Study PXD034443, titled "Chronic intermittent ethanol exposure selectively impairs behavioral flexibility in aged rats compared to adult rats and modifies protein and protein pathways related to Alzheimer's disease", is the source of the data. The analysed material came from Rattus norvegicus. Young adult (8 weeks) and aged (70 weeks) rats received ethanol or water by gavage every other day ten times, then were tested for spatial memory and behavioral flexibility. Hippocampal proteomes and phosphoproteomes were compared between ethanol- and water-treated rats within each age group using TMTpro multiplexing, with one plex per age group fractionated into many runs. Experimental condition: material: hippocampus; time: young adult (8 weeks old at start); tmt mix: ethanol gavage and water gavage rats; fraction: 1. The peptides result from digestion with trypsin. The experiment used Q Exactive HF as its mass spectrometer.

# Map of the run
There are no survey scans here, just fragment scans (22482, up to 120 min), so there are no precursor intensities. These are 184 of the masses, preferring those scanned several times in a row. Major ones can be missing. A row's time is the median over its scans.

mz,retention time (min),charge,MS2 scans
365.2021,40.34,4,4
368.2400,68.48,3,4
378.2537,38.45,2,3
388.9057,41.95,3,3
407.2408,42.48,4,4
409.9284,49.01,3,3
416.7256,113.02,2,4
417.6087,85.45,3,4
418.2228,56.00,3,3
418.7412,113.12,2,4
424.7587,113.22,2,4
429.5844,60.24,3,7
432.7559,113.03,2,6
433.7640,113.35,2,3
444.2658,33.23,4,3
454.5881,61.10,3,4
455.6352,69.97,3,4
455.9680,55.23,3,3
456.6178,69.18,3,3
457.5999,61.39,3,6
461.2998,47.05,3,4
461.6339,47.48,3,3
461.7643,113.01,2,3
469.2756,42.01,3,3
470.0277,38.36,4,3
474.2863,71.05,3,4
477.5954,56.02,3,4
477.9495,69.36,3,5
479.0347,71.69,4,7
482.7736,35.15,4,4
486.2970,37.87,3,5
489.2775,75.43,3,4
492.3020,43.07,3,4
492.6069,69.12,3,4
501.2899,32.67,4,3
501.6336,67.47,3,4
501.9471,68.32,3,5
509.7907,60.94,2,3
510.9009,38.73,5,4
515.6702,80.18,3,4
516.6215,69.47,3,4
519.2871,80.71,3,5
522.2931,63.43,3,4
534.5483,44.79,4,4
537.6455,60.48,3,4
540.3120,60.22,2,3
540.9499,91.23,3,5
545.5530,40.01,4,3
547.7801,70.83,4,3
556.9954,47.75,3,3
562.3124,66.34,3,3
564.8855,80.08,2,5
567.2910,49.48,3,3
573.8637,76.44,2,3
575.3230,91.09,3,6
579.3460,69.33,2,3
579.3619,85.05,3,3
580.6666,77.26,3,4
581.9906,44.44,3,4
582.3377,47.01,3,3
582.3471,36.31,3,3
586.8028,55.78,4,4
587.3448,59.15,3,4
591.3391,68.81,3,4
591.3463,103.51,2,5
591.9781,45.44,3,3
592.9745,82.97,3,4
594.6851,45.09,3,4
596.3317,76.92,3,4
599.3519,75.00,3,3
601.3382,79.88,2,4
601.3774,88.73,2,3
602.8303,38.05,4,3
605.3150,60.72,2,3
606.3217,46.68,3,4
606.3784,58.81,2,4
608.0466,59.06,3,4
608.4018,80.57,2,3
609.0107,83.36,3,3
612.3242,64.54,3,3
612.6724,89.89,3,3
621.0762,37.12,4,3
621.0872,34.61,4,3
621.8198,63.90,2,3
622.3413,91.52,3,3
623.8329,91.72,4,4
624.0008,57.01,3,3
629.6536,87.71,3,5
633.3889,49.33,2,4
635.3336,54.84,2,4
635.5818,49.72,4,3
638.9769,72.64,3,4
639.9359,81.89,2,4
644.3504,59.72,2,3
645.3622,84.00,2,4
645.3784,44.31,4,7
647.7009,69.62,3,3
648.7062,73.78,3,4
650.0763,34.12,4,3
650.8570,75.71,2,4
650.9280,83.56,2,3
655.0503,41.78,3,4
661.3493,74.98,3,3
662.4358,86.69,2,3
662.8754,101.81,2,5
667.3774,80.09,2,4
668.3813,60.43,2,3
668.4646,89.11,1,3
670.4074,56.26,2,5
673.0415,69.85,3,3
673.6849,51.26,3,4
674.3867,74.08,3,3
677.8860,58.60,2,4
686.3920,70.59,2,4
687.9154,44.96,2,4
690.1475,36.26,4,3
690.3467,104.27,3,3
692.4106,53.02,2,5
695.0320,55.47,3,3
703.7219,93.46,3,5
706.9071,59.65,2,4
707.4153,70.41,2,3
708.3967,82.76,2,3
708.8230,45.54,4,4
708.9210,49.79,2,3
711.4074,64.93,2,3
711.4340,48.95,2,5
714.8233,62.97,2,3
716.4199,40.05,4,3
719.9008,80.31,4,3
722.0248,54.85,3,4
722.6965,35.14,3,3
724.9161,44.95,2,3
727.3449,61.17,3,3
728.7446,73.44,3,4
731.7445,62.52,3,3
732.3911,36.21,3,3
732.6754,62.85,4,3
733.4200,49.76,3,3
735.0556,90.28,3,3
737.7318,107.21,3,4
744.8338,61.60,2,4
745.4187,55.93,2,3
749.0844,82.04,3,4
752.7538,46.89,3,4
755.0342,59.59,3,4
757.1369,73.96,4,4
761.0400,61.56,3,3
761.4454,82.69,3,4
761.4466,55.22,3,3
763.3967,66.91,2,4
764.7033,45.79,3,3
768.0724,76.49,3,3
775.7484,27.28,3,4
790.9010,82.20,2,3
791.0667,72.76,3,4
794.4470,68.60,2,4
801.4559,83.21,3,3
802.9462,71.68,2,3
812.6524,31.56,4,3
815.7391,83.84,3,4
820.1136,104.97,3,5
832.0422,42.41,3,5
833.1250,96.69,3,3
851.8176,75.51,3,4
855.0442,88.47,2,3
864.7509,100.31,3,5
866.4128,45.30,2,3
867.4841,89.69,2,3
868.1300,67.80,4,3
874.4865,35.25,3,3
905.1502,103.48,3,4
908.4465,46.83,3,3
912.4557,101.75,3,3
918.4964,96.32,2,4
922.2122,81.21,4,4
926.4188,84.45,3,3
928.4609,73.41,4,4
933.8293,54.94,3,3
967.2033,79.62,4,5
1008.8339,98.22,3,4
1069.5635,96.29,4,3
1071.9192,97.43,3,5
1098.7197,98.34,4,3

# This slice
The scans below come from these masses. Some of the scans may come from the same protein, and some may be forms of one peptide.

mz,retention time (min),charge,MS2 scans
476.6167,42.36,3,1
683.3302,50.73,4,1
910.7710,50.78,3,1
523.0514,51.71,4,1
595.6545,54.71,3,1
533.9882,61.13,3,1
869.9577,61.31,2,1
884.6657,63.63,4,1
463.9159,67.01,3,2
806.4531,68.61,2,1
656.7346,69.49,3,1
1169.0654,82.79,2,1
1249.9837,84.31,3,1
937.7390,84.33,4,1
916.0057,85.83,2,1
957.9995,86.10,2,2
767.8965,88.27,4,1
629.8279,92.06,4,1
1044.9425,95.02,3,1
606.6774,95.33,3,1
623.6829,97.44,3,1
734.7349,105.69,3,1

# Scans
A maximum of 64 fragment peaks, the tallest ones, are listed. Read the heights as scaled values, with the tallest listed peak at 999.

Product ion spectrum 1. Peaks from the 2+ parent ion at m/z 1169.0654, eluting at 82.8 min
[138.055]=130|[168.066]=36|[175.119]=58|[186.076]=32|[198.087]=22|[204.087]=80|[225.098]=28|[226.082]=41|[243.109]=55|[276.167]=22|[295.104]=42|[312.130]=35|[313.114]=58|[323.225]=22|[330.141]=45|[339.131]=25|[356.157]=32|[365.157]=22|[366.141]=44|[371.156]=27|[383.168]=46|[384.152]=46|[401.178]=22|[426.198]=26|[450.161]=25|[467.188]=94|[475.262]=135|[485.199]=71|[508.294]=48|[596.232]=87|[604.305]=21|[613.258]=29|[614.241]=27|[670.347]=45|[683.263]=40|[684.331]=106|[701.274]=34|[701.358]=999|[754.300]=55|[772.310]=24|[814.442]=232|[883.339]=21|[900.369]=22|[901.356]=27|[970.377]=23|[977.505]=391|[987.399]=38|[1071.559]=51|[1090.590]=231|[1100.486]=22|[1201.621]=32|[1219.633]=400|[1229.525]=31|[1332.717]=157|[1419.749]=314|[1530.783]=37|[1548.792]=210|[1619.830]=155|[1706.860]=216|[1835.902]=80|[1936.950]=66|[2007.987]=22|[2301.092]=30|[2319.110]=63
Peak labels:
y1: 175.119
b2-H2O: 225.098
b2-NH3: 226.082
b2: 243.109
y2: 276.167
b3-H2O: 312.130
b3-NH3: 313.114
b3: 330.141
b4-H2O: 383.168
b4-NH3: 384.152
b4: 401.178
internal-PEAQ: 426.198
y4: 475.262
b5-NH3: 485.199
y5: 604.305
b6-H2O: 613.258
b6-NH3: 614.241
y6-NH3: 684.331
b7-NH3: 701.274
y6: 701.358
b8-NH3: 772.310
y7: 814.442
b9-H2O: 900.369
b9-NH3: 901.356
y8: 977.505
b10-H2O: 987.399
y9: 1090.590
b11-H2O: 1100.486
y10-H2O: 1201.621
y10: 1219.633
b12-H2O: 1229.525
y11: 1332.717
y12: 1419.749
y13-H2O: 1530.783
y13: 1548.792
y14: 1619.830
y15: 1706.860
y16: 1835.902
y17: 1936.950
y18: 2007.987
Interpretation: QNSATESAESIEIYIPEAQTR
Confidence in the match: 99%
Other candidates: none in contention
From: Disks large-associated protein 1 (Dlgap1, P97836)

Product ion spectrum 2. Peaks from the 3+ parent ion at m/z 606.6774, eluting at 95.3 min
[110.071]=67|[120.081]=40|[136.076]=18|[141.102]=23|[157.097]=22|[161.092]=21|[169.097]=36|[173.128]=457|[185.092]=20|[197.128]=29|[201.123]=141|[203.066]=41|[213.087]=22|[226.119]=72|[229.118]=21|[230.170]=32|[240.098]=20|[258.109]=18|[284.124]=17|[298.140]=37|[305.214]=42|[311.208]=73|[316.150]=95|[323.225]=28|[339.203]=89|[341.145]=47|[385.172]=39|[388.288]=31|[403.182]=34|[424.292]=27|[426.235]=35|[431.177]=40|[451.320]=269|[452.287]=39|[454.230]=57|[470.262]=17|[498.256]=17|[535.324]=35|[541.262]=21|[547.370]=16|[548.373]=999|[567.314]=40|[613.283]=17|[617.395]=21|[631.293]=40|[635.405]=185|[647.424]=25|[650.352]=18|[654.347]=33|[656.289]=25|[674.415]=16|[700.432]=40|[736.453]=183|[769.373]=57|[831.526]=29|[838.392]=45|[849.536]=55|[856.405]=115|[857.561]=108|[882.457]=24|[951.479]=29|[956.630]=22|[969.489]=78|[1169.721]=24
Peak labels:
internal-PA-CO: 141.102
internal-SP-CO: 157.097
internal-PA: 169.097
a2: 173.128
internal-SP: 185.092
b2: 201.123
internal-DS: 203.066
internal-DP: 213.087
internal-PAG: 226.119
internal-LD: 229.118
internal-DPA: 284.124
b3-H2O: 298.140
intact tag: 305.214
b3: 316.150
internal-PAGL: 339.203
internal-DPAG: 341.145
b4-H2O: 385.172
b4: 403.182
internal-DSLD: 431.177
y1: 451.320
internal-PAGLL: 452.287
b5-H2O: 498.256
y2: 548.373
b6-H2O: 613.283
y3-H2O: 617.395
b6: 631.293
y3: 635.405
y4: 736.453
y5-H2O: 831.526
b9-H2O: 838.392
y5: 849.536
b9: 856.405
b10-H2O: 951.479
b10: 969.489
y9-H2O: 1169.721
Interpretation: SLDSLDPAGLLTSPK[TMTpro]
Confidence in the match: 99%
Other candidates: none in contention
From: Disks large-associated protein 1 (Dlgap1, P97836)

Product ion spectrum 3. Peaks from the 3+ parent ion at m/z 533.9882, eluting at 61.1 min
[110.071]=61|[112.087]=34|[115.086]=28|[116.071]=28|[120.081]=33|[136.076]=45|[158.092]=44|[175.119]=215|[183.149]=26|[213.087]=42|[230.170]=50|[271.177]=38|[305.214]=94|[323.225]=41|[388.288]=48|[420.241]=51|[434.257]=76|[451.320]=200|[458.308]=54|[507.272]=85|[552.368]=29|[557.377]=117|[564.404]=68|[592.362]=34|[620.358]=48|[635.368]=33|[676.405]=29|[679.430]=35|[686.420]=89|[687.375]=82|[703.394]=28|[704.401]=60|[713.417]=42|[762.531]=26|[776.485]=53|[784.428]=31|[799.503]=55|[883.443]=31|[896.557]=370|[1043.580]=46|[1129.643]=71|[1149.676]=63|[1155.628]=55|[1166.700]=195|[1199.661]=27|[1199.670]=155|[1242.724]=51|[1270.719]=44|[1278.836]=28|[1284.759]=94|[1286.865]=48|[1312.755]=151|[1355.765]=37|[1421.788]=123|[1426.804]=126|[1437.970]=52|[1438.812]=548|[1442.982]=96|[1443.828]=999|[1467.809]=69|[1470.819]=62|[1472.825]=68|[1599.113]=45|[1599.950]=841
Peak labels:
Imm-R-NH3: 112.087
y1-NH3: 158.092
y1: 175.119
y2-NH3: 271.177
intact tag: 305.214
b1: 434.257
y4: 458.308
y5: 557.377
a3: 676.405
y6: 686.420
b3-NH3: 687.375
b3: 704.401
b10(2+): 713.417
b4-NH3: 784.428
y7: 799.503
y8: 896.557
b6: 1043.580
y10-NH3: 1149.676
y10: 1166.700
b8: 1199.670
a9: 1284.759
b9: 1312.755
precursor: 1599.950
Interpretation: [TMTpro]-ENRPLEVGLLR
Confidence in the match: 99%
Other candidates: none in contention
From: SH2 domain containing 3C (Predicted) (Sh2d3c, A6JU82)

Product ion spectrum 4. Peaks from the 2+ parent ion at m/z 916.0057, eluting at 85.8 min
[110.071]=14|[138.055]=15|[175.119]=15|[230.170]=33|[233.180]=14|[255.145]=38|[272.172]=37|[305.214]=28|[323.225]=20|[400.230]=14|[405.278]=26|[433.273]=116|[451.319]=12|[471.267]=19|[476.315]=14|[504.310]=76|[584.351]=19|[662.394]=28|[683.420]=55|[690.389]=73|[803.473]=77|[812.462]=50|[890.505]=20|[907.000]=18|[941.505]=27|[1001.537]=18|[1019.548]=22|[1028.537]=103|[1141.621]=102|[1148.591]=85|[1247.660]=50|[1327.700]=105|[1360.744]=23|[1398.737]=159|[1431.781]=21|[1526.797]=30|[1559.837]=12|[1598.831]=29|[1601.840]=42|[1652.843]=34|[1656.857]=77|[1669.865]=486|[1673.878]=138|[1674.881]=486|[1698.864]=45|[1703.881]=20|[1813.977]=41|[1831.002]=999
Peak labels:
y1: 175.119
y2-NH3: 255.145
y2: 272.172
intact tag: 305.214
y3: 400.230
a1: 405.278
b1: 433.273
y4: 471.267
a2: 476.315
b2: 504.310
y5: 584.351
a3: 662.394
y6: 683.420
b3: 690.389
b4: 803.473
y7: 812.462
b5: 890.505
precursor-H2O(2+): 907.000
y8: 941.505
b6-H2O: 1001.537
b6: 1019.548
y9: 1028.537
y10: 1141.621
b7: 1148.591
b8: 1247.660
y11: 1327.700
b9: 1360.744
y12: 1398.737
b10: 1431.781
b11: 1559.837
precursor: 1831.002
Interpretation: [TMTpro]-QAWLSEEVLAQPR
Confidence in the match: 99%
Other candidates: none in contention
From: Regulator of G-protein signaling 14 (Rgs14, O08773)

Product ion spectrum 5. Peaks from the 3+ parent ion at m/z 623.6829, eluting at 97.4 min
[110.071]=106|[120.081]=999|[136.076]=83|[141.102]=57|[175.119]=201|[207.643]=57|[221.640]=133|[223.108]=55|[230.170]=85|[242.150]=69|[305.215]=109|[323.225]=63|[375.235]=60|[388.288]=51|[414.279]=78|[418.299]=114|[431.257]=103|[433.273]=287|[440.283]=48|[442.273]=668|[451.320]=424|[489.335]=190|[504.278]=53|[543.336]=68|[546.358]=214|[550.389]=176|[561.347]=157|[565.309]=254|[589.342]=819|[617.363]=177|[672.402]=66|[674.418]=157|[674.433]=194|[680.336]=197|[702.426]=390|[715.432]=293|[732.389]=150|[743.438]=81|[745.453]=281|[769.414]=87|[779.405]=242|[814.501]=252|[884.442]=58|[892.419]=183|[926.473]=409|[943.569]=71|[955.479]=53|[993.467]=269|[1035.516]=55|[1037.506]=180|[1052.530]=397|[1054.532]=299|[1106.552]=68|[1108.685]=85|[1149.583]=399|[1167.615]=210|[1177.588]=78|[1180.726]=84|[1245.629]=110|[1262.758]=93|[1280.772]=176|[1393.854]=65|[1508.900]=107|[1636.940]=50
Peak labels:
Imm-H: 110.071
Imm-F: 120.081
Imm-Y: 136.076
y1: 175.119
b1(2+): 221.640
internal-IQ: 242.150
intact tag: 305.215
a1: 414.279
b1: 442.273
a2: 561.347
y4: 565.309
b2: 589.342
a3: 674.433
y5: 680.336
b3: 702.426
y6: 779.405
y7: 926.473
b5: 943.569
y8-NH3: 1037.506
y8: 1054.532
y9: 1167.615
Interpretation: [TMTpro]-HFIIQFVDNLYR
Confidence in the match: 99%
Other candidates: none in contention
From: Tyrosine-protein kinase Fer (Fer, P09760)

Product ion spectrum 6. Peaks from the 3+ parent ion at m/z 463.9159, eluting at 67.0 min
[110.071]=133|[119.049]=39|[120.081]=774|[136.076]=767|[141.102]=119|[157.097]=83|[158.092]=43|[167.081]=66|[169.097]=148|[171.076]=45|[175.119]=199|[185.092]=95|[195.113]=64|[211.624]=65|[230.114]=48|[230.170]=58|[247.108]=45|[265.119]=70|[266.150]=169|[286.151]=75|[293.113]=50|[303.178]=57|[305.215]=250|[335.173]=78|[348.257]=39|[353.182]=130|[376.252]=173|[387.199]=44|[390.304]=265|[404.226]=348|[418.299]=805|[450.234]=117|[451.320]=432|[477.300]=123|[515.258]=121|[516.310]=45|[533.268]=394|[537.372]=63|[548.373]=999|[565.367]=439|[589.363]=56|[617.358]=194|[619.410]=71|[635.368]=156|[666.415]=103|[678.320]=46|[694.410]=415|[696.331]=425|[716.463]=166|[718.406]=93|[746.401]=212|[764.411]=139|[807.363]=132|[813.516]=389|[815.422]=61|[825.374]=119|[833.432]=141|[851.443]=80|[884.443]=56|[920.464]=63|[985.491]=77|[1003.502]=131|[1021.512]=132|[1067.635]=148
Peak labels:
Imm-F: 120.081
Imm-Y: 136.076
y1-NH3: 158.092
y1: 175.119
internal-TQ: 230.114
internal-EY-CO: 265.119
y2-NH3: 286.151
internal-EY: 293.113
y2: 303.178
intact tag: 305.215
y3-NH3: 387.199
a1: 390.304
y3: 404.226
b1: 418.299
y4-H2O: 515.258
y4: 533.268
a2: 537.372
b2: 565.367
a3: 666.415
y5-H2O: 678.320
b3: 694.410
y5: 696.331
y6-H2O: 807.363
y6: 825.374
Interpretation: [TMTpro]-IFEYETQR
Confidence in the match: 99%
Other candidates: none in contention
From: Emerin (Emd, Q63190)

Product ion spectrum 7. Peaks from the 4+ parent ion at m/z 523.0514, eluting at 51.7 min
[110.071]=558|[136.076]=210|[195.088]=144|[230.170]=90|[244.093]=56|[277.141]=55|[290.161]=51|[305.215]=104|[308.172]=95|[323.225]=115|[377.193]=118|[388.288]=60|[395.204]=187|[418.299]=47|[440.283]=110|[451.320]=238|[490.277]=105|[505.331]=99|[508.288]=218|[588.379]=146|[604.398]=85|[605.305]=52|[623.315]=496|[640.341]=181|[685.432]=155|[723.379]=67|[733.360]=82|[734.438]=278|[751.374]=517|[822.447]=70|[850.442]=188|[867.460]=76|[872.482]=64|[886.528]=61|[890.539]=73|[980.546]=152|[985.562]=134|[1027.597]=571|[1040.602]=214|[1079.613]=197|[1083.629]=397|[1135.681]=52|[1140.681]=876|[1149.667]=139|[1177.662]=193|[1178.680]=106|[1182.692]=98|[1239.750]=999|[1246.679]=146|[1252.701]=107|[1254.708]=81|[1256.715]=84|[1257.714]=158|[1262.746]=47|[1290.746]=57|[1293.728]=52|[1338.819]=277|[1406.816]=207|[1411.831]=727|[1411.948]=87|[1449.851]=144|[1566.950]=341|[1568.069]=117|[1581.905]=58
Peak labels:
Imm-H: 110.071
b2: 195.088
internal-DQ: 244.093
b3-H2O: 290.161
intact tag: 305.215
b3: 308.172
b4-H2O: 377.193
b4: 395.204
y1: 451.320
b5-H2O: 490.277
b5: 508.288
b6-H2O: 605.305
b6: 623.315
a7: 723.379
b7-H2O: 733.360
y4: 734.438
b7: 751.374
a8: 822.447
b8: 850.442
y5: 890.539
y6: 1027.597
y7: 1140.681
y8: 1239.750
y9: 1338.819
y10-NH3: 1449.851
y11: 1581.905
Interpretation: HGLSLDQVVLHRPGEK[TMTpro]
Confidence in the match: 99%
Other candidates: none in contention
From: Regulator of G-protein signaling 14 (Rgs14, O08773)

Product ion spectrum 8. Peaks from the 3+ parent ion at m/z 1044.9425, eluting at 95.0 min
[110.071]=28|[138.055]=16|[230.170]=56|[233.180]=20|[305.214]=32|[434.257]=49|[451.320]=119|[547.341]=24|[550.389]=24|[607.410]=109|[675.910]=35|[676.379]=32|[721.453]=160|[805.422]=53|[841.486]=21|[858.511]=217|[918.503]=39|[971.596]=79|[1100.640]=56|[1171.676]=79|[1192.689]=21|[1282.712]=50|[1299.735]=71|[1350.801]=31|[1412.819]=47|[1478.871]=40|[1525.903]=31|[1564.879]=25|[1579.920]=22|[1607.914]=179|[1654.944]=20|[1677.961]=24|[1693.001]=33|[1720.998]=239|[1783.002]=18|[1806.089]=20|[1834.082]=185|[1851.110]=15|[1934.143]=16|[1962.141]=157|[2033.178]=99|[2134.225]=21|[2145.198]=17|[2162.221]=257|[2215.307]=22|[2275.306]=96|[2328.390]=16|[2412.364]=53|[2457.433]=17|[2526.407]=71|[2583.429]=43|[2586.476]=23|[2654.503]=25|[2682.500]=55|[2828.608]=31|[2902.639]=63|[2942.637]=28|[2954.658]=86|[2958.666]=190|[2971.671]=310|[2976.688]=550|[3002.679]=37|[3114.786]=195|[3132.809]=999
Peak labels:
Imm-H: 110.071
intact tag: 305.214
b1: 434.257
y1: 451.320
b2: 547.341
y2: 550.389
y3: 607.410
b6(2+): 675.910
b3: 676.379
y4: 721.453
b4: 805.422
y5-NH3: 841.486
y5: 858.511
b5: 918.503
y6: 971.596
y7: 1100.640
y8: 1171.676
y9-NH3: 1282.712
y9: 1299.735
b6: 1350.801
y10: 1412.819
b7: 1478.871
y11: 1525.903
a8: 1579.920
b8: 1607.914
y12: 1654.944
a9: 1693.001
b9: 1720.998
y13: 1783.002
a10: 1806.089
b10: 1834.082
a11: 1934.143
b11: 1962.141
b12: 2033.178
a13: 2134.225
b13-NH3: 2145.198
b13: 2162.221
y14: 2215.307
b14: 2275.306
y15: 2328.390
b15: 2412.364
y16: 2457.433
b16: 2526.407
b17: 2583.429
y17: 2586.476
a18: 2654.503
b18: 2682.500
precursor: 3132.809
Interpretation: [TMTpro]-EIEELK[TMTpro]QELIQAEIHNGVK[TMTpro]
Confidence in the match: 99%
Other candidates: none in contention
From: Aminoacyl tRNA synthetase complex-interacting multifunctional protein 1 (Aimp1, Q4G079)

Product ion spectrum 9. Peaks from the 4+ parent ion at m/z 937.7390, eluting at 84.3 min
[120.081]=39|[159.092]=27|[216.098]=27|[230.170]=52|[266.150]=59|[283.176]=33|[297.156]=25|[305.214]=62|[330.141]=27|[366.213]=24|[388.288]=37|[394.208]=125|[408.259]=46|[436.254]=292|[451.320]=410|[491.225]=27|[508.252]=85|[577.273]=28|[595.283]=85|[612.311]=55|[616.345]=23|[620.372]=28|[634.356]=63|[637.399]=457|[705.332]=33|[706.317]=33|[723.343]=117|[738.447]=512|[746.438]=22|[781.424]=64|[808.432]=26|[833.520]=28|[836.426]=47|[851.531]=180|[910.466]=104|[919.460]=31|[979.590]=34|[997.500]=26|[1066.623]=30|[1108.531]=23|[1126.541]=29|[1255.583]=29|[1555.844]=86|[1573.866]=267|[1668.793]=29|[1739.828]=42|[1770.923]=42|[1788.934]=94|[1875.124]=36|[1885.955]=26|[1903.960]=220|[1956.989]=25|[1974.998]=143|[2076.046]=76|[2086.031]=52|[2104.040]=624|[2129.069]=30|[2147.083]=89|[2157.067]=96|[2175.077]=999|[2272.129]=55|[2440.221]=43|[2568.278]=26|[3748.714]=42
Peak labels:
Imm-F: 120.081
Imm-W: 159.092
internal-SQ: 216.098
internal-APP: 266.150
internal-PAQ: 297.156
intact tag: 305.214
internal-QNS: 330.141
internal-PPAQ: 394.208
a1: 408.259
b1: 436.254
y1: 451.320
internal-PPAQN: 508.252
internal-PPAQNS: 595.283
b3-H2O: 616.345
y2-NH3: 620.372
b3: 634.356
y2: 637.399
y3: 738.447
b4: 781.424
y4-H2O: 833.520
y4: 851.531
b5: 910.466
y5: 979.590
b6: 997.500
y6: 1066.623
b7-H2O: 1108.531
b7: 1126.541
b8: 1255.583
y11-H2O: 1555.844
y11: 1573.866
b10-H2O: 1770.923
b10: 1788.934
b11-H2O: 1885.955
b11: 1903.960
b12-H2O: 1956.989
b12: 1974.998
a13: 2076.046
b13-H2O: 2086.031
b13: 2104.040
a14: 2147.083
b14-H2O: 2157.067
b14: 2175.077
b15: 2272.129
b17: 2440.221
b18: 2568.278
Interpretation: [TMTpro]-MPTFESEETK[TMTpro]DAEAPPAQNSQLTWK[TMTpro]
Confidence in the match: 99%
Other candidates: none in contention
From: Striatin-3 (Strn3, P58405)

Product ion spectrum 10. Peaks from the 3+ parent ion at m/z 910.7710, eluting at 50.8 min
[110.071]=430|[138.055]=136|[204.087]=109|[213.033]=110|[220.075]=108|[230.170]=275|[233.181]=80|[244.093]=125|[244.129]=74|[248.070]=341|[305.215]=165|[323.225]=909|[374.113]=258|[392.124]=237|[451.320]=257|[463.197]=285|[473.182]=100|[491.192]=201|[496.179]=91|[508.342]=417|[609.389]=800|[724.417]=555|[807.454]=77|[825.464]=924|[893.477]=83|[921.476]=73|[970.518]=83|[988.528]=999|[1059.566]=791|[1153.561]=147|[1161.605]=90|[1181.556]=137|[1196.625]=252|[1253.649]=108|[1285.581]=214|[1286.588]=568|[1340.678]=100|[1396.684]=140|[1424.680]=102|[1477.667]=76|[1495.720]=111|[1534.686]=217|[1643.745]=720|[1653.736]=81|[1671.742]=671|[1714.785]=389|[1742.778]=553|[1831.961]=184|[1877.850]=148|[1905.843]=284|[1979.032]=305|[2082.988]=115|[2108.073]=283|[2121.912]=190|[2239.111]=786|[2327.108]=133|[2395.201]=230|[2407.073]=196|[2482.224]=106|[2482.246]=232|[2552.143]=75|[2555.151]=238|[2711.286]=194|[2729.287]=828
Peak labels:
Imm-H: 110.071
internal-C[Carbamidomethyl]S-CO: 220.075
internal-SGV: 244.129
internal-C[Carbamidomethyl]S: 248.070
intact tag: 305.215
y1: 451.320
y2: 508.342
y3: 609.389
y4: 724.417
y5-H2O: 807.454
y5: 825.464
y6-H2O: 970.518
y6: 988.528
y7: 1059.566
y8: 1196.625
y9: 1253.649
y10: 1340.678
b11: 1477.667
b12: 1534.686
a13: 1643.745
b13-H2O: 1653.736
b13: 1671.742
a14: 1714.785
b14: 1742.778
a15: 1877.850
b15: 1905.843
b17: 2121.912
Interpretation: [TMTpro]-SC[Carbamidomethyl]SGVMEFSTSGHAYTDTGK[TMTpro]
Confidence in the match: 99%
Other candidates: none in contention
From: a variant or close relative of Non-selective voltage-gated ion channel VDAC3 (Vdac3, Q9R1Z0)

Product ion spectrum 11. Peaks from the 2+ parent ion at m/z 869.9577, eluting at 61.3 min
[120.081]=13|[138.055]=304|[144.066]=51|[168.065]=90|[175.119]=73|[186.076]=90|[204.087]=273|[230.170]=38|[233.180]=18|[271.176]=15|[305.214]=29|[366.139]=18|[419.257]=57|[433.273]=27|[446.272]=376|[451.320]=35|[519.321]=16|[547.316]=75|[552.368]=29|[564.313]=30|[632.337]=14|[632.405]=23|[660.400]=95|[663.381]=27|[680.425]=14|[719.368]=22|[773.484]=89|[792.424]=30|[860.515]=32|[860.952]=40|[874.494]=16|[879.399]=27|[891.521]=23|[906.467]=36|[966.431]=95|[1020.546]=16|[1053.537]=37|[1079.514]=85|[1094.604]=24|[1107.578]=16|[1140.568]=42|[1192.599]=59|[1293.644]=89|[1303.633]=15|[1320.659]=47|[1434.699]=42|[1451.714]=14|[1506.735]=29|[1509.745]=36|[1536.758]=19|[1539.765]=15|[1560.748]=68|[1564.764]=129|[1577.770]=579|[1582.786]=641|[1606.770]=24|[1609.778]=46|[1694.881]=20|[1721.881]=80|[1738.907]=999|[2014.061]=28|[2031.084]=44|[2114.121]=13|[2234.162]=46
Peak labels:
y1: 175.119
y2-NH3: 271.176
intact tag: 305.214
b1: 419.257
y4: 446.272
a2: 519.321
b2: 547.316
y6: 632.337
a3: 632.405
b3: 660.400
y7: 719.368
b4: 773.484
b5: 860.515
precursor-H2O(2+): 860.952
y8: 879.399
y9: 966.431
b6: 1020.546
y10: 1079.514
b7: 1107.578
y11: 1192.599
b9: 1293.644
y12-NH3: 1303.633
y12: 1320.659
b11: 1451.714
precursor: 1738.907
Interpretation: [TMTpro]-NQLLSC[Carbamidomethyl]SADGTIR
Confidence in the match: 99%
Other candidates: none in contention
From: Striatin-3 (Strn3, P58405)

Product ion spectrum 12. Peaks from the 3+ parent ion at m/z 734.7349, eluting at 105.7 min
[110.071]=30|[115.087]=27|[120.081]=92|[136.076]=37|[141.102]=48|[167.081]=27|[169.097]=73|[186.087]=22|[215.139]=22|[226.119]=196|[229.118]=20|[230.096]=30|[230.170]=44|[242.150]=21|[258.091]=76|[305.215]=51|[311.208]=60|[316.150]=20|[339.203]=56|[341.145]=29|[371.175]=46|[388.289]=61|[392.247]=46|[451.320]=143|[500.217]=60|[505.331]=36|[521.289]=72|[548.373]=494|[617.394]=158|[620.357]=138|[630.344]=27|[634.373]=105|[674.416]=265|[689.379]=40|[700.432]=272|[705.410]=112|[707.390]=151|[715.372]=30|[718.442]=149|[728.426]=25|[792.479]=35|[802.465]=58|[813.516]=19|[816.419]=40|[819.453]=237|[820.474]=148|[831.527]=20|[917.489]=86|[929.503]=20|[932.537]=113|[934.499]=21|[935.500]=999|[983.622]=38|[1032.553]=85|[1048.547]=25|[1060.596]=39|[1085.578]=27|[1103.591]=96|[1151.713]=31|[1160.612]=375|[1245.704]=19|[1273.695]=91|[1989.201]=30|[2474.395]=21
Peak labels:
internal-PA-CO: 141.102
internal-PA: 169.097
internal-LT: 215.139
internal-PAG: 226.119
internal-LD: 229.118
internal-AGL: 242.150
intact tag: 305.215
internal-LDS: 316.150
internal-PAGL: 339.203
internal-DPAG: 341.145
b1: 392.247
y1: 451.320
b2: 505.331
y2: 548.373
y3-H3PO4: 617.394
b3: 620.357
b4-H2O: 689.379
b4: 707.390
y3: 715.372
y4-H3PO4: 718.442
a5: 792.479
b5-H2O: 802.465
y4: 816.419
b5: 820.474
y5-H3PO4: 831.527
b6-H2O: 917.489
y5: 929.503
b6: 935.500
b7: 1032.553
b8-H2O: 1085.578
b8: 1103.591
b9: 1160.612
a10: 1245.704
b10: 1273.695
Interpretation: [TMTpro]-SLDSLDPAGLLTS[Phospho]PK[TMTpro]
Confidence in the match: 99%
Other candidates: none in contention
From: Disks large-associated protein 1 (Dlgap1, P97836)

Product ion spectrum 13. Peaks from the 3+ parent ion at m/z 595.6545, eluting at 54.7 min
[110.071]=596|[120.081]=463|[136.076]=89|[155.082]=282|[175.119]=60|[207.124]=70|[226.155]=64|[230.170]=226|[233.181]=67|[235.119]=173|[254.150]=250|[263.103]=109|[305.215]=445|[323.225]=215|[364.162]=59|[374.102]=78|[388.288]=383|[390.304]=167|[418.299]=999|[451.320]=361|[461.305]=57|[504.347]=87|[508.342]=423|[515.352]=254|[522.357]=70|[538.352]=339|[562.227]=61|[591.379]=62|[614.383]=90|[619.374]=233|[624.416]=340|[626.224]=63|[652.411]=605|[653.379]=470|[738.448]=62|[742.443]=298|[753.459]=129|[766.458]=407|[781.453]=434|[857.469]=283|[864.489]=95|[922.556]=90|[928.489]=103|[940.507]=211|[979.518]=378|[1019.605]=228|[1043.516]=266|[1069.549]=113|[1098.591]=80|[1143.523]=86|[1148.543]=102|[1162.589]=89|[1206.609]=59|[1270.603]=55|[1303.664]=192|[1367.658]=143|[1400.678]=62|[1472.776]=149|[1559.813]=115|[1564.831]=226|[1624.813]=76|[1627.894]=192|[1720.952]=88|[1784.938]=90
Peak labels:
Imm-H: 110.071
Imm-F: 120.081
internal-PH-CO: 207.124
internal-PH: 235.119
internal-DF: 263.103
intact tag: 305.215
internal-PHE: 364.162
a1: 390.304
b1: 418.299
y1: 451.320
y2: 508.342
b2: 515.352
a3: 624.416
internal-PHEM[Oxidation]D: 626.224
b3: 652.411
y4: 742.443
a4: 753.459
b4: 781.453
y5: 857.469
b5-CH4SO: 864.489
b5: 928.489
y6-CH4SO: 940.507
b6-CH4SO: 979.518
b6: 1043.516
y7-CH4SO: 1069.549
y8-CH4SO: 1206.609
y8: 1270.603
y9-CH4SO: 1303.664
y9: 1367.658
Interpretation: [TMTpro]-LPHEM[Oxidation]DFSGK[TMTpro]
Confidence in the match: 99%
Other candidates: none in contention
From: Glycine cleavage system P protein (Gldc, A0A8I6AWV3)

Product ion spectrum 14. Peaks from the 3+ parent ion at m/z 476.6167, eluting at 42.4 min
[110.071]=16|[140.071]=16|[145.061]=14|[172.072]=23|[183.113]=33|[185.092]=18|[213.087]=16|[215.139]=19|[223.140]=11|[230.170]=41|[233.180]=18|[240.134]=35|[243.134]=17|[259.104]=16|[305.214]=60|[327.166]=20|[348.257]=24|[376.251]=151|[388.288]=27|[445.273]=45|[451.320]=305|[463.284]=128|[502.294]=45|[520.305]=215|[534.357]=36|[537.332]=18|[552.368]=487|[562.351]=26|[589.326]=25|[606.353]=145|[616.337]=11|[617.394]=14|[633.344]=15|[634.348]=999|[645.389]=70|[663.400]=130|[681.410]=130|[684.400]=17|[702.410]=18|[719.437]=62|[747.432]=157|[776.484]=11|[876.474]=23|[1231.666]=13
Peak labels:
internal-SG: 145.061
internal-GN: 172.072
internal-LE-CO: 215.139
internal-LE: 243.134
internal-SGN: 259.104
intact tag: 305.214
a1: 348.257
b1: 376.251
b2-H2O: 445.273
y1: 451.320
b2: 463.284
b3-H2O: 502.294
b3: 520.305
y2-H2O: 534.357
y2: 552.368
a4: 606.353
b4-H2O: 616.337
b4: 634.348
y3-H2O: 663.400
y3: 681.410
a5: 719.437
b5: 747.432
y4-H2O: 776.484
b6: 876.474
Interpretation: [TMTpro]-ASGNLETK[TMTpro]
Confidence in the match: 90%
Other candidates: [TMTpro]-ASGNIETK[TMTpro], probability 5%
These differ only by I and L, which have the same mass.
From: Non-selective voltage-gated ion channel VDAC3 (Vdac3, Q9R1Z0)

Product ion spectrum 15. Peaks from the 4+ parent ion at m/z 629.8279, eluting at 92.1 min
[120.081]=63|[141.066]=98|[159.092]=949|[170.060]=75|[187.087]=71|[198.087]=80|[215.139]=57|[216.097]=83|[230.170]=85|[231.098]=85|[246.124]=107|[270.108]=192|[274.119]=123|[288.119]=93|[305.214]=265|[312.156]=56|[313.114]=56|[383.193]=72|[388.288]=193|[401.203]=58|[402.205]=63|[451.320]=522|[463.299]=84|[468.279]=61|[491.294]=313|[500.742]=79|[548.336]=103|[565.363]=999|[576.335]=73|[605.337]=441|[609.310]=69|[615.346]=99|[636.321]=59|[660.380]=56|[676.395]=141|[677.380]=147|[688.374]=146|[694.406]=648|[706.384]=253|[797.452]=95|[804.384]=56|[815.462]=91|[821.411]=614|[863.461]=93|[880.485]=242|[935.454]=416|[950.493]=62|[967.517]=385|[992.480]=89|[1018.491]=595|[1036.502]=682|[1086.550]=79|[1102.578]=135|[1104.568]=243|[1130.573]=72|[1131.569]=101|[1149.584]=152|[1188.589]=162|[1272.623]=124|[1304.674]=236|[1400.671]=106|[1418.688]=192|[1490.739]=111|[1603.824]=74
Peak labels:
Imm-W: 159.092
internal-NT-H2O: 198.087
internal-TL: 215.139
internal-NT: 216.097
internal-TE: 231.098
internal-SW-CO: 246.124
internal-GTE-H2O: 270.108
internal-SW: 274.119
internal-GTE: 288.119
intact tag: 305.214
internal-LGTE: 401.203
y1: 451.320
a1: 463.299
b1: 491.294
y2-NH3: 548.336
y2: 565.363
b2: 605.337
y3-H2O: 676.395
y3-NH3: 677.380
b3-H2O: 688.374
y3: 694.406
b3: 706.384
b4-NH3: 804.384
b4: 821.411
y4-NH3: 863.461
y4: 880.485
b5: 935.454
y5-NH3: 950.493
y5: 967.517
b6-H2O: 1018.491
b6: 1036.502
b7-H2O: 1131.569
b7: 1149.584
b8-H2O: 1188.589
b10-H2O: 1418.688
Interpretation: [TMTpro]-WNTDNTLGTEISWENK[TMTpro]
Confidence in the match: 99%
Other candidates: none in contention
From: Non-selective voltage-gated ion channel VDAC3 (Vdac3, Q9R1Z0)

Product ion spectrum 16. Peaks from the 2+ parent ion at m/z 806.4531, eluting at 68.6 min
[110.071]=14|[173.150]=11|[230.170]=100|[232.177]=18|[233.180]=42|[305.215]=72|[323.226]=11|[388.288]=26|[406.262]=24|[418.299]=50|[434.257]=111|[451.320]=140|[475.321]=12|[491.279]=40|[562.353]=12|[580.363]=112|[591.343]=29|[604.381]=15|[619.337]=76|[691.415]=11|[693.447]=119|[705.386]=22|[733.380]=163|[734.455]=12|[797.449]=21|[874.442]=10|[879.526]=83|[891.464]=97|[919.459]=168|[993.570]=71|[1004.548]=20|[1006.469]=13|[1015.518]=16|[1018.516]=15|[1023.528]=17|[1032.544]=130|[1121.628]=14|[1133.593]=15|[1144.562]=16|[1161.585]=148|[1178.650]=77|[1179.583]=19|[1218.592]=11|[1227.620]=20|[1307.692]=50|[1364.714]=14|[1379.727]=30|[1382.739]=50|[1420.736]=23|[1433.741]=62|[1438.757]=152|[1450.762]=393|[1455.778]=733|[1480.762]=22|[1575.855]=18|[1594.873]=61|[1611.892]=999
Peak labels:
intact tag: 305.215
a1: 406.262
b1: 434.257
y1: 451.320
b2: 491.279
y2-H2O: 562.353
y2: 580.363
a3: 591.343
b3: 619.337
y3: 693.447
a4: 705.386
b4: 733.380
precursor-H2O(2+): 797.449
y4: 879.526
a5: 891.464
b5: 919.459
y5: 993.570
a6: 1004.548
b6-NH3: 1015.518
b6: 1032.544
y6: 1121.628
a7: 1133.593
b7-NH3: 1144.562
b7: 1161.585
y7: 1178.650
precursor: 1611.892
Interpretation: [TMTpro]-EGQNWLEK[TMTpro]
Confidence in the match: 99%
Other candidates: none in contention
From: Signal peptidase complex catalytic subunit SEC11C (Sec11c, Q9WTR7)

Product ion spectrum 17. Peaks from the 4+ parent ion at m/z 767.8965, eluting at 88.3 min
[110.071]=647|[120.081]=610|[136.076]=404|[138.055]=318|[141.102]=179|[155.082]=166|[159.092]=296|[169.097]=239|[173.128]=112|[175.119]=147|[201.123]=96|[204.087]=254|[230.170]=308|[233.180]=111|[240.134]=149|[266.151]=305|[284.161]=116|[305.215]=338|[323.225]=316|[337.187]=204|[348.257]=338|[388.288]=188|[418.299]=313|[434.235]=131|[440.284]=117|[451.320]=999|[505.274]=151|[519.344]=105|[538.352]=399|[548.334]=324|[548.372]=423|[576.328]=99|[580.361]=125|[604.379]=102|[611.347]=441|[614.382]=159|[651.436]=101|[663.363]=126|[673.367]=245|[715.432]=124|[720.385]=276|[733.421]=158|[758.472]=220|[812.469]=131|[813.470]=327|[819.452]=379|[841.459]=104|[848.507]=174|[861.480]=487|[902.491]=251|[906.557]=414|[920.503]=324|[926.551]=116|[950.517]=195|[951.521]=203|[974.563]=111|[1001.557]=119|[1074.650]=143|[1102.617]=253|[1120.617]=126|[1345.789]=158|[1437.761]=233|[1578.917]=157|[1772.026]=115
Peak labels:
Imm-H: 110.071
Imm-Y: 136.076
Imm-W: 159.092
intact tag: 305.215
b1: 418.299
y1: 451.320
b2: 604.379
y2: 614.382
y3: 715.432
b3: 733.421
b4: 861.480
b5: 974.563
b6: 1102.617
Interpretation: [TMTpro]-IWEQIQPDLHTNDEC[Carbamidomethyl]VATYK[TMTpro]
Confidence in the match: 90%
Other candidates: none in contention
From: Aminoacyl tRNA synthetase complex-interacting multifunctional protein 1 (Aimp1, Q4G079)

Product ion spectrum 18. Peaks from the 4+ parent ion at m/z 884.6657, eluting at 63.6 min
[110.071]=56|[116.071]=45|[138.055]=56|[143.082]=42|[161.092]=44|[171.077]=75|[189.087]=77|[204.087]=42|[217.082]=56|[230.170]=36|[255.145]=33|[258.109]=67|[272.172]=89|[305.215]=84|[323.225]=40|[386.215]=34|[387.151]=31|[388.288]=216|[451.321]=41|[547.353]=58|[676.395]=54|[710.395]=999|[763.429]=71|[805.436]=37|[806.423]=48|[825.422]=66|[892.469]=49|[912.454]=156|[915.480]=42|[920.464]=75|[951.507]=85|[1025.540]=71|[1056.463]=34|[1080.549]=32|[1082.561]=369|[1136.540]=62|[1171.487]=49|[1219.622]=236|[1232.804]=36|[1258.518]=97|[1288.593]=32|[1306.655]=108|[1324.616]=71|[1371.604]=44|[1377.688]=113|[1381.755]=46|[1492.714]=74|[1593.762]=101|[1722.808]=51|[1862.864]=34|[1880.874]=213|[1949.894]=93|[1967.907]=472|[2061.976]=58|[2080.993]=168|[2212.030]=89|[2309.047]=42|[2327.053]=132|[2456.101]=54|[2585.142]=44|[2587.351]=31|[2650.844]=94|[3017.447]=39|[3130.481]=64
Peak labels:
Imm-H: 110.071
a2: 161.092
b2-H2O: 171.077
b2: 189.087
internal-SE: 217.082
y2-NH3: 255.145
b3-H2O: 258.109
y2: 272.172
intact tag: 305.215
y3: 386.215
b4-H2O: 387.151
internal-NK[TMTpro]: 547.353
internal-ENK[TMTpro]: 676.395
y6: 710.395
internal-SENK[TMTpro]: 763.429
internal-ENK[TMTpro]E: 805.436
internal-K[TMTpro]EED: 806.423
y7: 825.422
y8: 912.454
b6: 951.507
y9: 1025.540
b7: 1080.549
y10: 1082.561
y11: 1219.622
y12: 1306.655
b9: 1324.616
y13: 1377.688
y14: 1492.714
y15: 1593.762
y16: 1722.808
y18-H2O: 1862.864
y18: 1880.874
y19-H2O: 1949.894
y19: 1967.907
y20: 2080.993
y21: 2212.030
y22-H2O: 2309.047
y22: 2327.053
y23: 2456.101
y24: 2585.142
y25: 3017.447
Interpretation: STSENK[TMTpro]EEDMLSGTETDASHGLSDPNLNPR
Confidence in the match: 99%
Other candidates: none in contention
From: Leucine rich repeat containing 47 (Lrrc47, F1LT49)

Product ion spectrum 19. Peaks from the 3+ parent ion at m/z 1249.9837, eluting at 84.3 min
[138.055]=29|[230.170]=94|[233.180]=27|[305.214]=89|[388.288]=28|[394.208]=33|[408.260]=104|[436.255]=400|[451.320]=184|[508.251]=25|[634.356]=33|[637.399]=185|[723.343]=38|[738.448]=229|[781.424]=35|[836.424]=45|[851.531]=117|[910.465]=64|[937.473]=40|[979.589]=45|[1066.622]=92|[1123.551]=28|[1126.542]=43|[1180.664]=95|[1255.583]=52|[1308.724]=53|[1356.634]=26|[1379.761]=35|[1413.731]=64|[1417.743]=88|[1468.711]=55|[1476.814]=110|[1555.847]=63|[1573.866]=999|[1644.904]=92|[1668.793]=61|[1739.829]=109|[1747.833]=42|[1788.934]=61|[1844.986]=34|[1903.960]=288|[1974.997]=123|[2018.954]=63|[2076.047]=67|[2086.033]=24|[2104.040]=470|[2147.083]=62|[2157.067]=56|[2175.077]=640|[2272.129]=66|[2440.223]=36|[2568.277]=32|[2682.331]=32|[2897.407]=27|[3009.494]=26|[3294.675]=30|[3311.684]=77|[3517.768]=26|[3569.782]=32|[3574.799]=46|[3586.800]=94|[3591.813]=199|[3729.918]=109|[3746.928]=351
The same neutral mass as scan 9, in a different charge state and at about the same time. Recurring here: scan 9's b18, y1, y2, y3, y4, y5, y6 and y11.
Peak labels:
intact tag: 305.214
internal-PPAQ: 394.208
a1: 408.260
b1: 436.255
y1: 451.320
internal-PPAQN: 508.251
b3: 634.356
y2: 637.399
y3: 738.448
b4: 781.424
y4: 851.531
b5: 910.465
y5: 979.589
y6: 1066.622
b7: 1126.542
y7: 1180.664
b8: 1255.583
y8: 1308.724
b9: 1356.634
y9: 1379.761
y10: 1476.814
y11-H2O: 1555.847
y11: 1573.866
y12: 1644.904
b10: 1788.934
y14: 1844.986
b11: 1903.960
b12: 1974.997
a13: 2076.047
b13-H2O: 2086.033
b13: 2104.040
a14: 2147.083
b14-H2O: 2157.067
b14: 2175.077
b15: 2272.129
b17: 2440.223
b18: 2568.277
b19: 2682.331
b21: 2897.407
y24-H2O: 3294.675
Interpretation: [TMTpro]-MPTFESEETK[TMTpro]DAEAPPAQNSQLTWK[TMTpro]
Confidence in the match: 99%
Other candidates: none in contention
From: Striatin-3 (Strn3, P58405)

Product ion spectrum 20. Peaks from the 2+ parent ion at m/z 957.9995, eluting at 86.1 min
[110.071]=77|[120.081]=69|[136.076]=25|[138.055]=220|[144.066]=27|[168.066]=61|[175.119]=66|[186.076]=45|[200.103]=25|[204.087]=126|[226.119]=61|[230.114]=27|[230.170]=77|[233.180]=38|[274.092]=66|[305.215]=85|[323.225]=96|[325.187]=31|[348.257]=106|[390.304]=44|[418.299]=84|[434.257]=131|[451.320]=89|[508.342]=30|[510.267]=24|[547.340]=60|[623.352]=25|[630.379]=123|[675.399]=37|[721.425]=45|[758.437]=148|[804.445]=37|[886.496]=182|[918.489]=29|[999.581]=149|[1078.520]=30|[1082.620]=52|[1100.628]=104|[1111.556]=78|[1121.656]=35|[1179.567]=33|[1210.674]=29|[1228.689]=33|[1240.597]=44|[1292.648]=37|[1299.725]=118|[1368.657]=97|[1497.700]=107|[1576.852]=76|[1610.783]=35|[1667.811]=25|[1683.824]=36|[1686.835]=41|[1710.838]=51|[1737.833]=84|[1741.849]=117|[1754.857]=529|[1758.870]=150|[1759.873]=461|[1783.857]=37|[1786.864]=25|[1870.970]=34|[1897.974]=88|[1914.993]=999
Peak labels:
Imm-F: 120.081
y1: 175.119
intact tag: 305.215
a1: 390.304
b1: 418.299
y4: 510.267
b2: 547.340
y5: 623.352
b3: 675.399
b4: 804.445
b5: 918.489
b6: 1078.520
y9: 1111.556
b7: 1179.567
y10: 1240.597
b8: 1292.648
y11: 1368.657
y12: 1497.700
precursor: 1914.993
Interpretation: [TMTpro]-LEQENC[Carbamidomethyl]TLLTSFR
Confidence in the match: 90%
Other candidates: none in contention
From: WD repeat and FYVE domain containing 2 (Wdfy2, D4A0J0)

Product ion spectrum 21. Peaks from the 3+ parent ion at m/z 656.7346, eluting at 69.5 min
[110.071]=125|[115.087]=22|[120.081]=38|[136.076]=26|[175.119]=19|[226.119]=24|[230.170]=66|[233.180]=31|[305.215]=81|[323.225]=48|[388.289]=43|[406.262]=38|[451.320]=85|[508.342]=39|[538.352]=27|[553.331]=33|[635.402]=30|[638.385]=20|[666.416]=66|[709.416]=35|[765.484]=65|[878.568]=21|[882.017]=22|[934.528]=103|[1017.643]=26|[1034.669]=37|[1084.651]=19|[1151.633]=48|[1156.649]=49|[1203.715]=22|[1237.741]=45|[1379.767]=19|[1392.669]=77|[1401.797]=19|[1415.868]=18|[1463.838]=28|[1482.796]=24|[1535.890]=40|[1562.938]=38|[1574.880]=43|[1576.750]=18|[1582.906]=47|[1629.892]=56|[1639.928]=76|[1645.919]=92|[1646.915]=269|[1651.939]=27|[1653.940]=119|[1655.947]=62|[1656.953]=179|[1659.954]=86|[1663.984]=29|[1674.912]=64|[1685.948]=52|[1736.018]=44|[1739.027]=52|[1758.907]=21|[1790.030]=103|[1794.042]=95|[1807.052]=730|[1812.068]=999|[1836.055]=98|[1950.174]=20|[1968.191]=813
Peak labels:
Imm-F: 120.081
intact tag: 305.215
b1: 406.262
y1: 451.320
y2: 508.342
b2: 553.331
b3: 666.416
y4: 709.416
b4: 765.484
b5: 878.568
y6: 934.528
b6-NH3: 1017.643
b6: 1034.669
y8: 1203.715
y10: 1415.868
y11: 1562.938
precursor: 1968.191
Interpretation: [TMTpro]-TFLVLRPQSNGK[TMTpro]
Confidence in the match: 90%
Other candidates: none in contention
From: Mevalonate kinase (Mvk, P17256)

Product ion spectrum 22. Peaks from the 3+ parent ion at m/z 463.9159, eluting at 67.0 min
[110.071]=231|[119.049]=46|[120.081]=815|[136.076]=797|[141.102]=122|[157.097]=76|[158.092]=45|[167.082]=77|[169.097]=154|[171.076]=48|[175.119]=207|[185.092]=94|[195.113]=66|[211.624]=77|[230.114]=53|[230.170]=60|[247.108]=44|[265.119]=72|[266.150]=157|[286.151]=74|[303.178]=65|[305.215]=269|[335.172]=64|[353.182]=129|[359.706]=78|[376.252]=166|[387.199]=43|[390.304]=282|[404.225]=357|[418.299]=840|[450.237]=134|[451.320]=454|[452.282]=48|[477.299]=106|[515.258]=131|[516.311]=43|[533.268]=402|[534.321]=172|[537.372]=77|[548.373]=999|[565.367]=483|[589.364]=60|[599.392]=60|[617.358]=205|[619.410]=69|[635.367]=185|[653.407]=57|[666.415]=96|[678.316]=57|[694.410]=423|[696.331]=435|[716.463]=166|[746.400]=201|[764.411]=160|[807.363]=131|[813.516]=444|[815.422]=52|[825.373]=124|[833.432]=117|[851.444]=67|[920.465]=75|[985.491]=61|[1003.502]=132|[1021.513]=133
The same precursor as scan 6 and at about the same time. Recurring here: scan 6's b2, b3, y1, y2, y3, y4, y5 and y6.
Peak labels:
Imm-F: 120.081
Imm-Y: 136.076
y1-NH3: 158.092
y1: 175.119
internal-TQ: 230.114
y2-NH3: 286.151
y2: 303.178
intact tag: 305.215
y3-NH3: 387.199
a1: 390.304
y3: 404.225
b1: 418.299
y4-H2O: 515.258
y4: 533.268
a2: 537.372
b2: 565.367
a3: 666.415
y5-H2O: 678.316
b3: 694.410
y5: 696.331
y6-H2O: 807.363
y6: 825.373
Interpretation: [TMTpro]-IFEYETQR
Confidence in the match: 99%
Other candidates: none in contention
From: Emerin (Emd, Q63190)

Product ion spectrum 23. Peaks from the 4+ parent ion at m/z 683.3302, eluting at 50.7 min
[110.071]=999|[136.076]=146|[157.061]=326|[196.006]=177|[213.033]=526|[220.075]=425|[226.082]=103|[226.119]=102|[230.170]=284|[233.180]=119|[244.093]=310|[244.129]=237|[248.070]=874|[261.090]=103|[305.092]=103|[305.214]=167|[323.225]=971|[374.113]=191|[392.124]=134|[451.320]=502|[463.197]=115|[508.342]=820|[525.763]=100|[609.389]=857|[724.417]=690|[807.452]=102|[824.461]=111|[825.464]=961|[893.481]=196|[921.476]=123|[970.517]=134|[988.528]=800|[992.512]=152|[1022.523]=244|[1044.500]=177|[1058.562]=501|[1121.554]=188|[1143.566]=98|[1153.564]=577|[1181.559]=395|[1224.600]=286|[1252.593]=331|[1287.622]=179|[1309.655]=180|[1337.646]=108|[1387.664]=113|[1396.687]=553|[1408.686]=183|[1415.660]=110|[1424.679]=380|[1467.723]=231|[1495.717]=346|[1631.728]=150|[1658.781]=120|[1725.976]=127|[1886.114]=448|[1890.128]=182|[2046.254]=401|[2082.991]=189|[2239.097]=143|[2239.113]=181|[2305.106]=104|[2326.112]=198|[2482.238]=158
Same neutral mass as scan 10, in a different charge state and at about the same time. Recurring here: scan 10's y1, y2, y3, y4, y5 and y6.
Peak labels:
Imm-H: 110.071
Imm-Y: 136.076
internal-SGV-H2O: 226.119
internal-SGV: 244.129
internal-C[Carbamidomethyl]SG: 305.092
intact tag: 305.214
y1: 451.320
y2: 508.342
y3: 609.389
y4: 724.417
y5-H2O: 807.452
y5: 825.464
y6-H2O: 970.517
y6: 988.528
Interpretation: [TMTpro]-SC[Carbamidomethyl]SGVMEFSTSGHAYTDTGK[TMTpro]
Confidence in the match: 90%
Other candidates: none in contention
From: a variant or close relative of Non-selective voltage-gated ion channel VDAC3 (Vdac3, Q9R1Z0)

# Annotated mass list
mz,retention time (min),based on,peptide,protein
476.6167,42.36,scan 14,[TMTpro]-ASGNLETK[TMTpro],Vdac3
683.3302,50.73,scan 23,[TMTpro]-SC[Carbamidomethyl]SGVMEFSTSGHAYTDTGK[TMTpro],a variant or close relative of Vdac3
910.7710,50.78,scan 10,[TMTpro]-SC[Carbamidomethyl]SGVMEFSTSGHAYTDTGK[TMTpro],a variant or close relative of Vdac3
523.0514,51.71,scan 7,HGLSLDQVVLHRPGEK[TMTpro],Rgs14
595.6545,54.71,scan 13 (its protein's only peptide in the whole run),[TMTpro]-LPHEM[Oxidation]DFSGK[TMTpro],Gldc (rests on one peptide)
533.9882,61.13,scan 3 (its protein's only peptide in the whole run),[TMTpro]-ENRPLEVGLLR,Sh2d3c (rests on one peptide)
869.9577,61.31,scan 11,[TMTpro]-NQLLSC[Carbamidomethyl]SADGTIR,Strn3
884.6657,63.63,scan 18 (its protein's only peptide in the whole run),STSENK[TMTpro]EEDMLSGTETDASHGLSDPNLNPR,Lrrc47 (rests on one peptide)
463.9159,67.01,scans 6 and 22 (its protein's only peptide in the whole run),[TMTpro]-IFEYETQR,Emd (rests on one peptide)
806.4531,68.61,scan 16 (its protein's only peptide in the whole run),[TMTpro]-EGQNWLEK[TMTpro],Sec11c (rests on one peptide)
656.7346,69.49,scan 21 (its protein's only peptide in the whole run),[TMTpro]-TFLVLRPQSNGK[TMTpro],Mvk (rests on one peptide)
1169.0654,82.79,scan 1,QNSATESAESIEIYIPEAQTR,Dlgap1
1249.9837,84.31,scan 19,[TMTpro]-MPTFESEETK[TMTpro]DAEAPPAQNSQLTWK[TMTpro],Strn3
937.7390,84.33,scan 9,[TMTpro]-MPTFESEETK[TMTpro]DAEAPPAQNSQLTWK[TMTpro],Strn3
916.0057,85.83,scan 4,[TMTpro]-QAWLSEEVLAQPR,Rgs14
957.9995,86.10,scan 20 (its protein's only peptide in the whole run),[TMTpro]-LEQENC[Carbamidomethyl]TLLTSFR,Wdfy2 (rests on one peptide)
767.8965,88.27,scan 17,[TMTpro]-IWEQIQPDLHTNDEC[Carbamidomethyl]VATYK[TMTpro],Aimp1
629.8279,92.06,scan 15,[TMTpro]-WNTDNTLGTEISWENK[TMTpro],Vdac3
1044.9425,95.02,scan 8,[TMTpro]-EIEELK[TMTpro]QELIQAEIHNGVK[TMTpro],Aimp1
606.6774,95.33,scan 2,SLDSLDPAGLLTSPK[TMTpro],Dlgap1
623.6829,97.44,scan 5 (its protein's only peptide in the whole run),[TMTpro]-HFIIQFVDNLYR,Fer (rests on one peptide)
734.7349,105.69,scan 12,[TMTpro]-SLDSLDPAGLLTS[Phospho]PK[TMTpro],Dlgap1

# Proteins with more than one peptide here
- Scans 1, 2 and 12: 2 peptides of Disks large-associated protein 1 (Dlgap1, P97836). These scans cover residues 425-439 and 971-991 of its 992 residues.
- Scans 4 and 7: 2 peptides of Regulator of G-protein signaling 14 (Rgs14, O08773). These scans cover residues 139-151 and 406-421 of its 544 residues.
- Scans 8 and 17: 2 peptides of Aminoacyl tRNA synthetase complex-interacting multifunctional protein 1 (Aimp1, Q4G079). These scans cover residues 73-91 and 279-298 of its 321 residues.
- Scans 9, 11 and 19: 2 peptides of Striatin-3 (Strn3, P58405). These scans cover residues 147-171 and 596-608 of its 794 residues.
- Scans 10, 14, 15 and 23: 3 peptides of Non-selective voltage-gated ion channel VDAC3 (Vdac3, Q9R1Z0) or of its close relatives.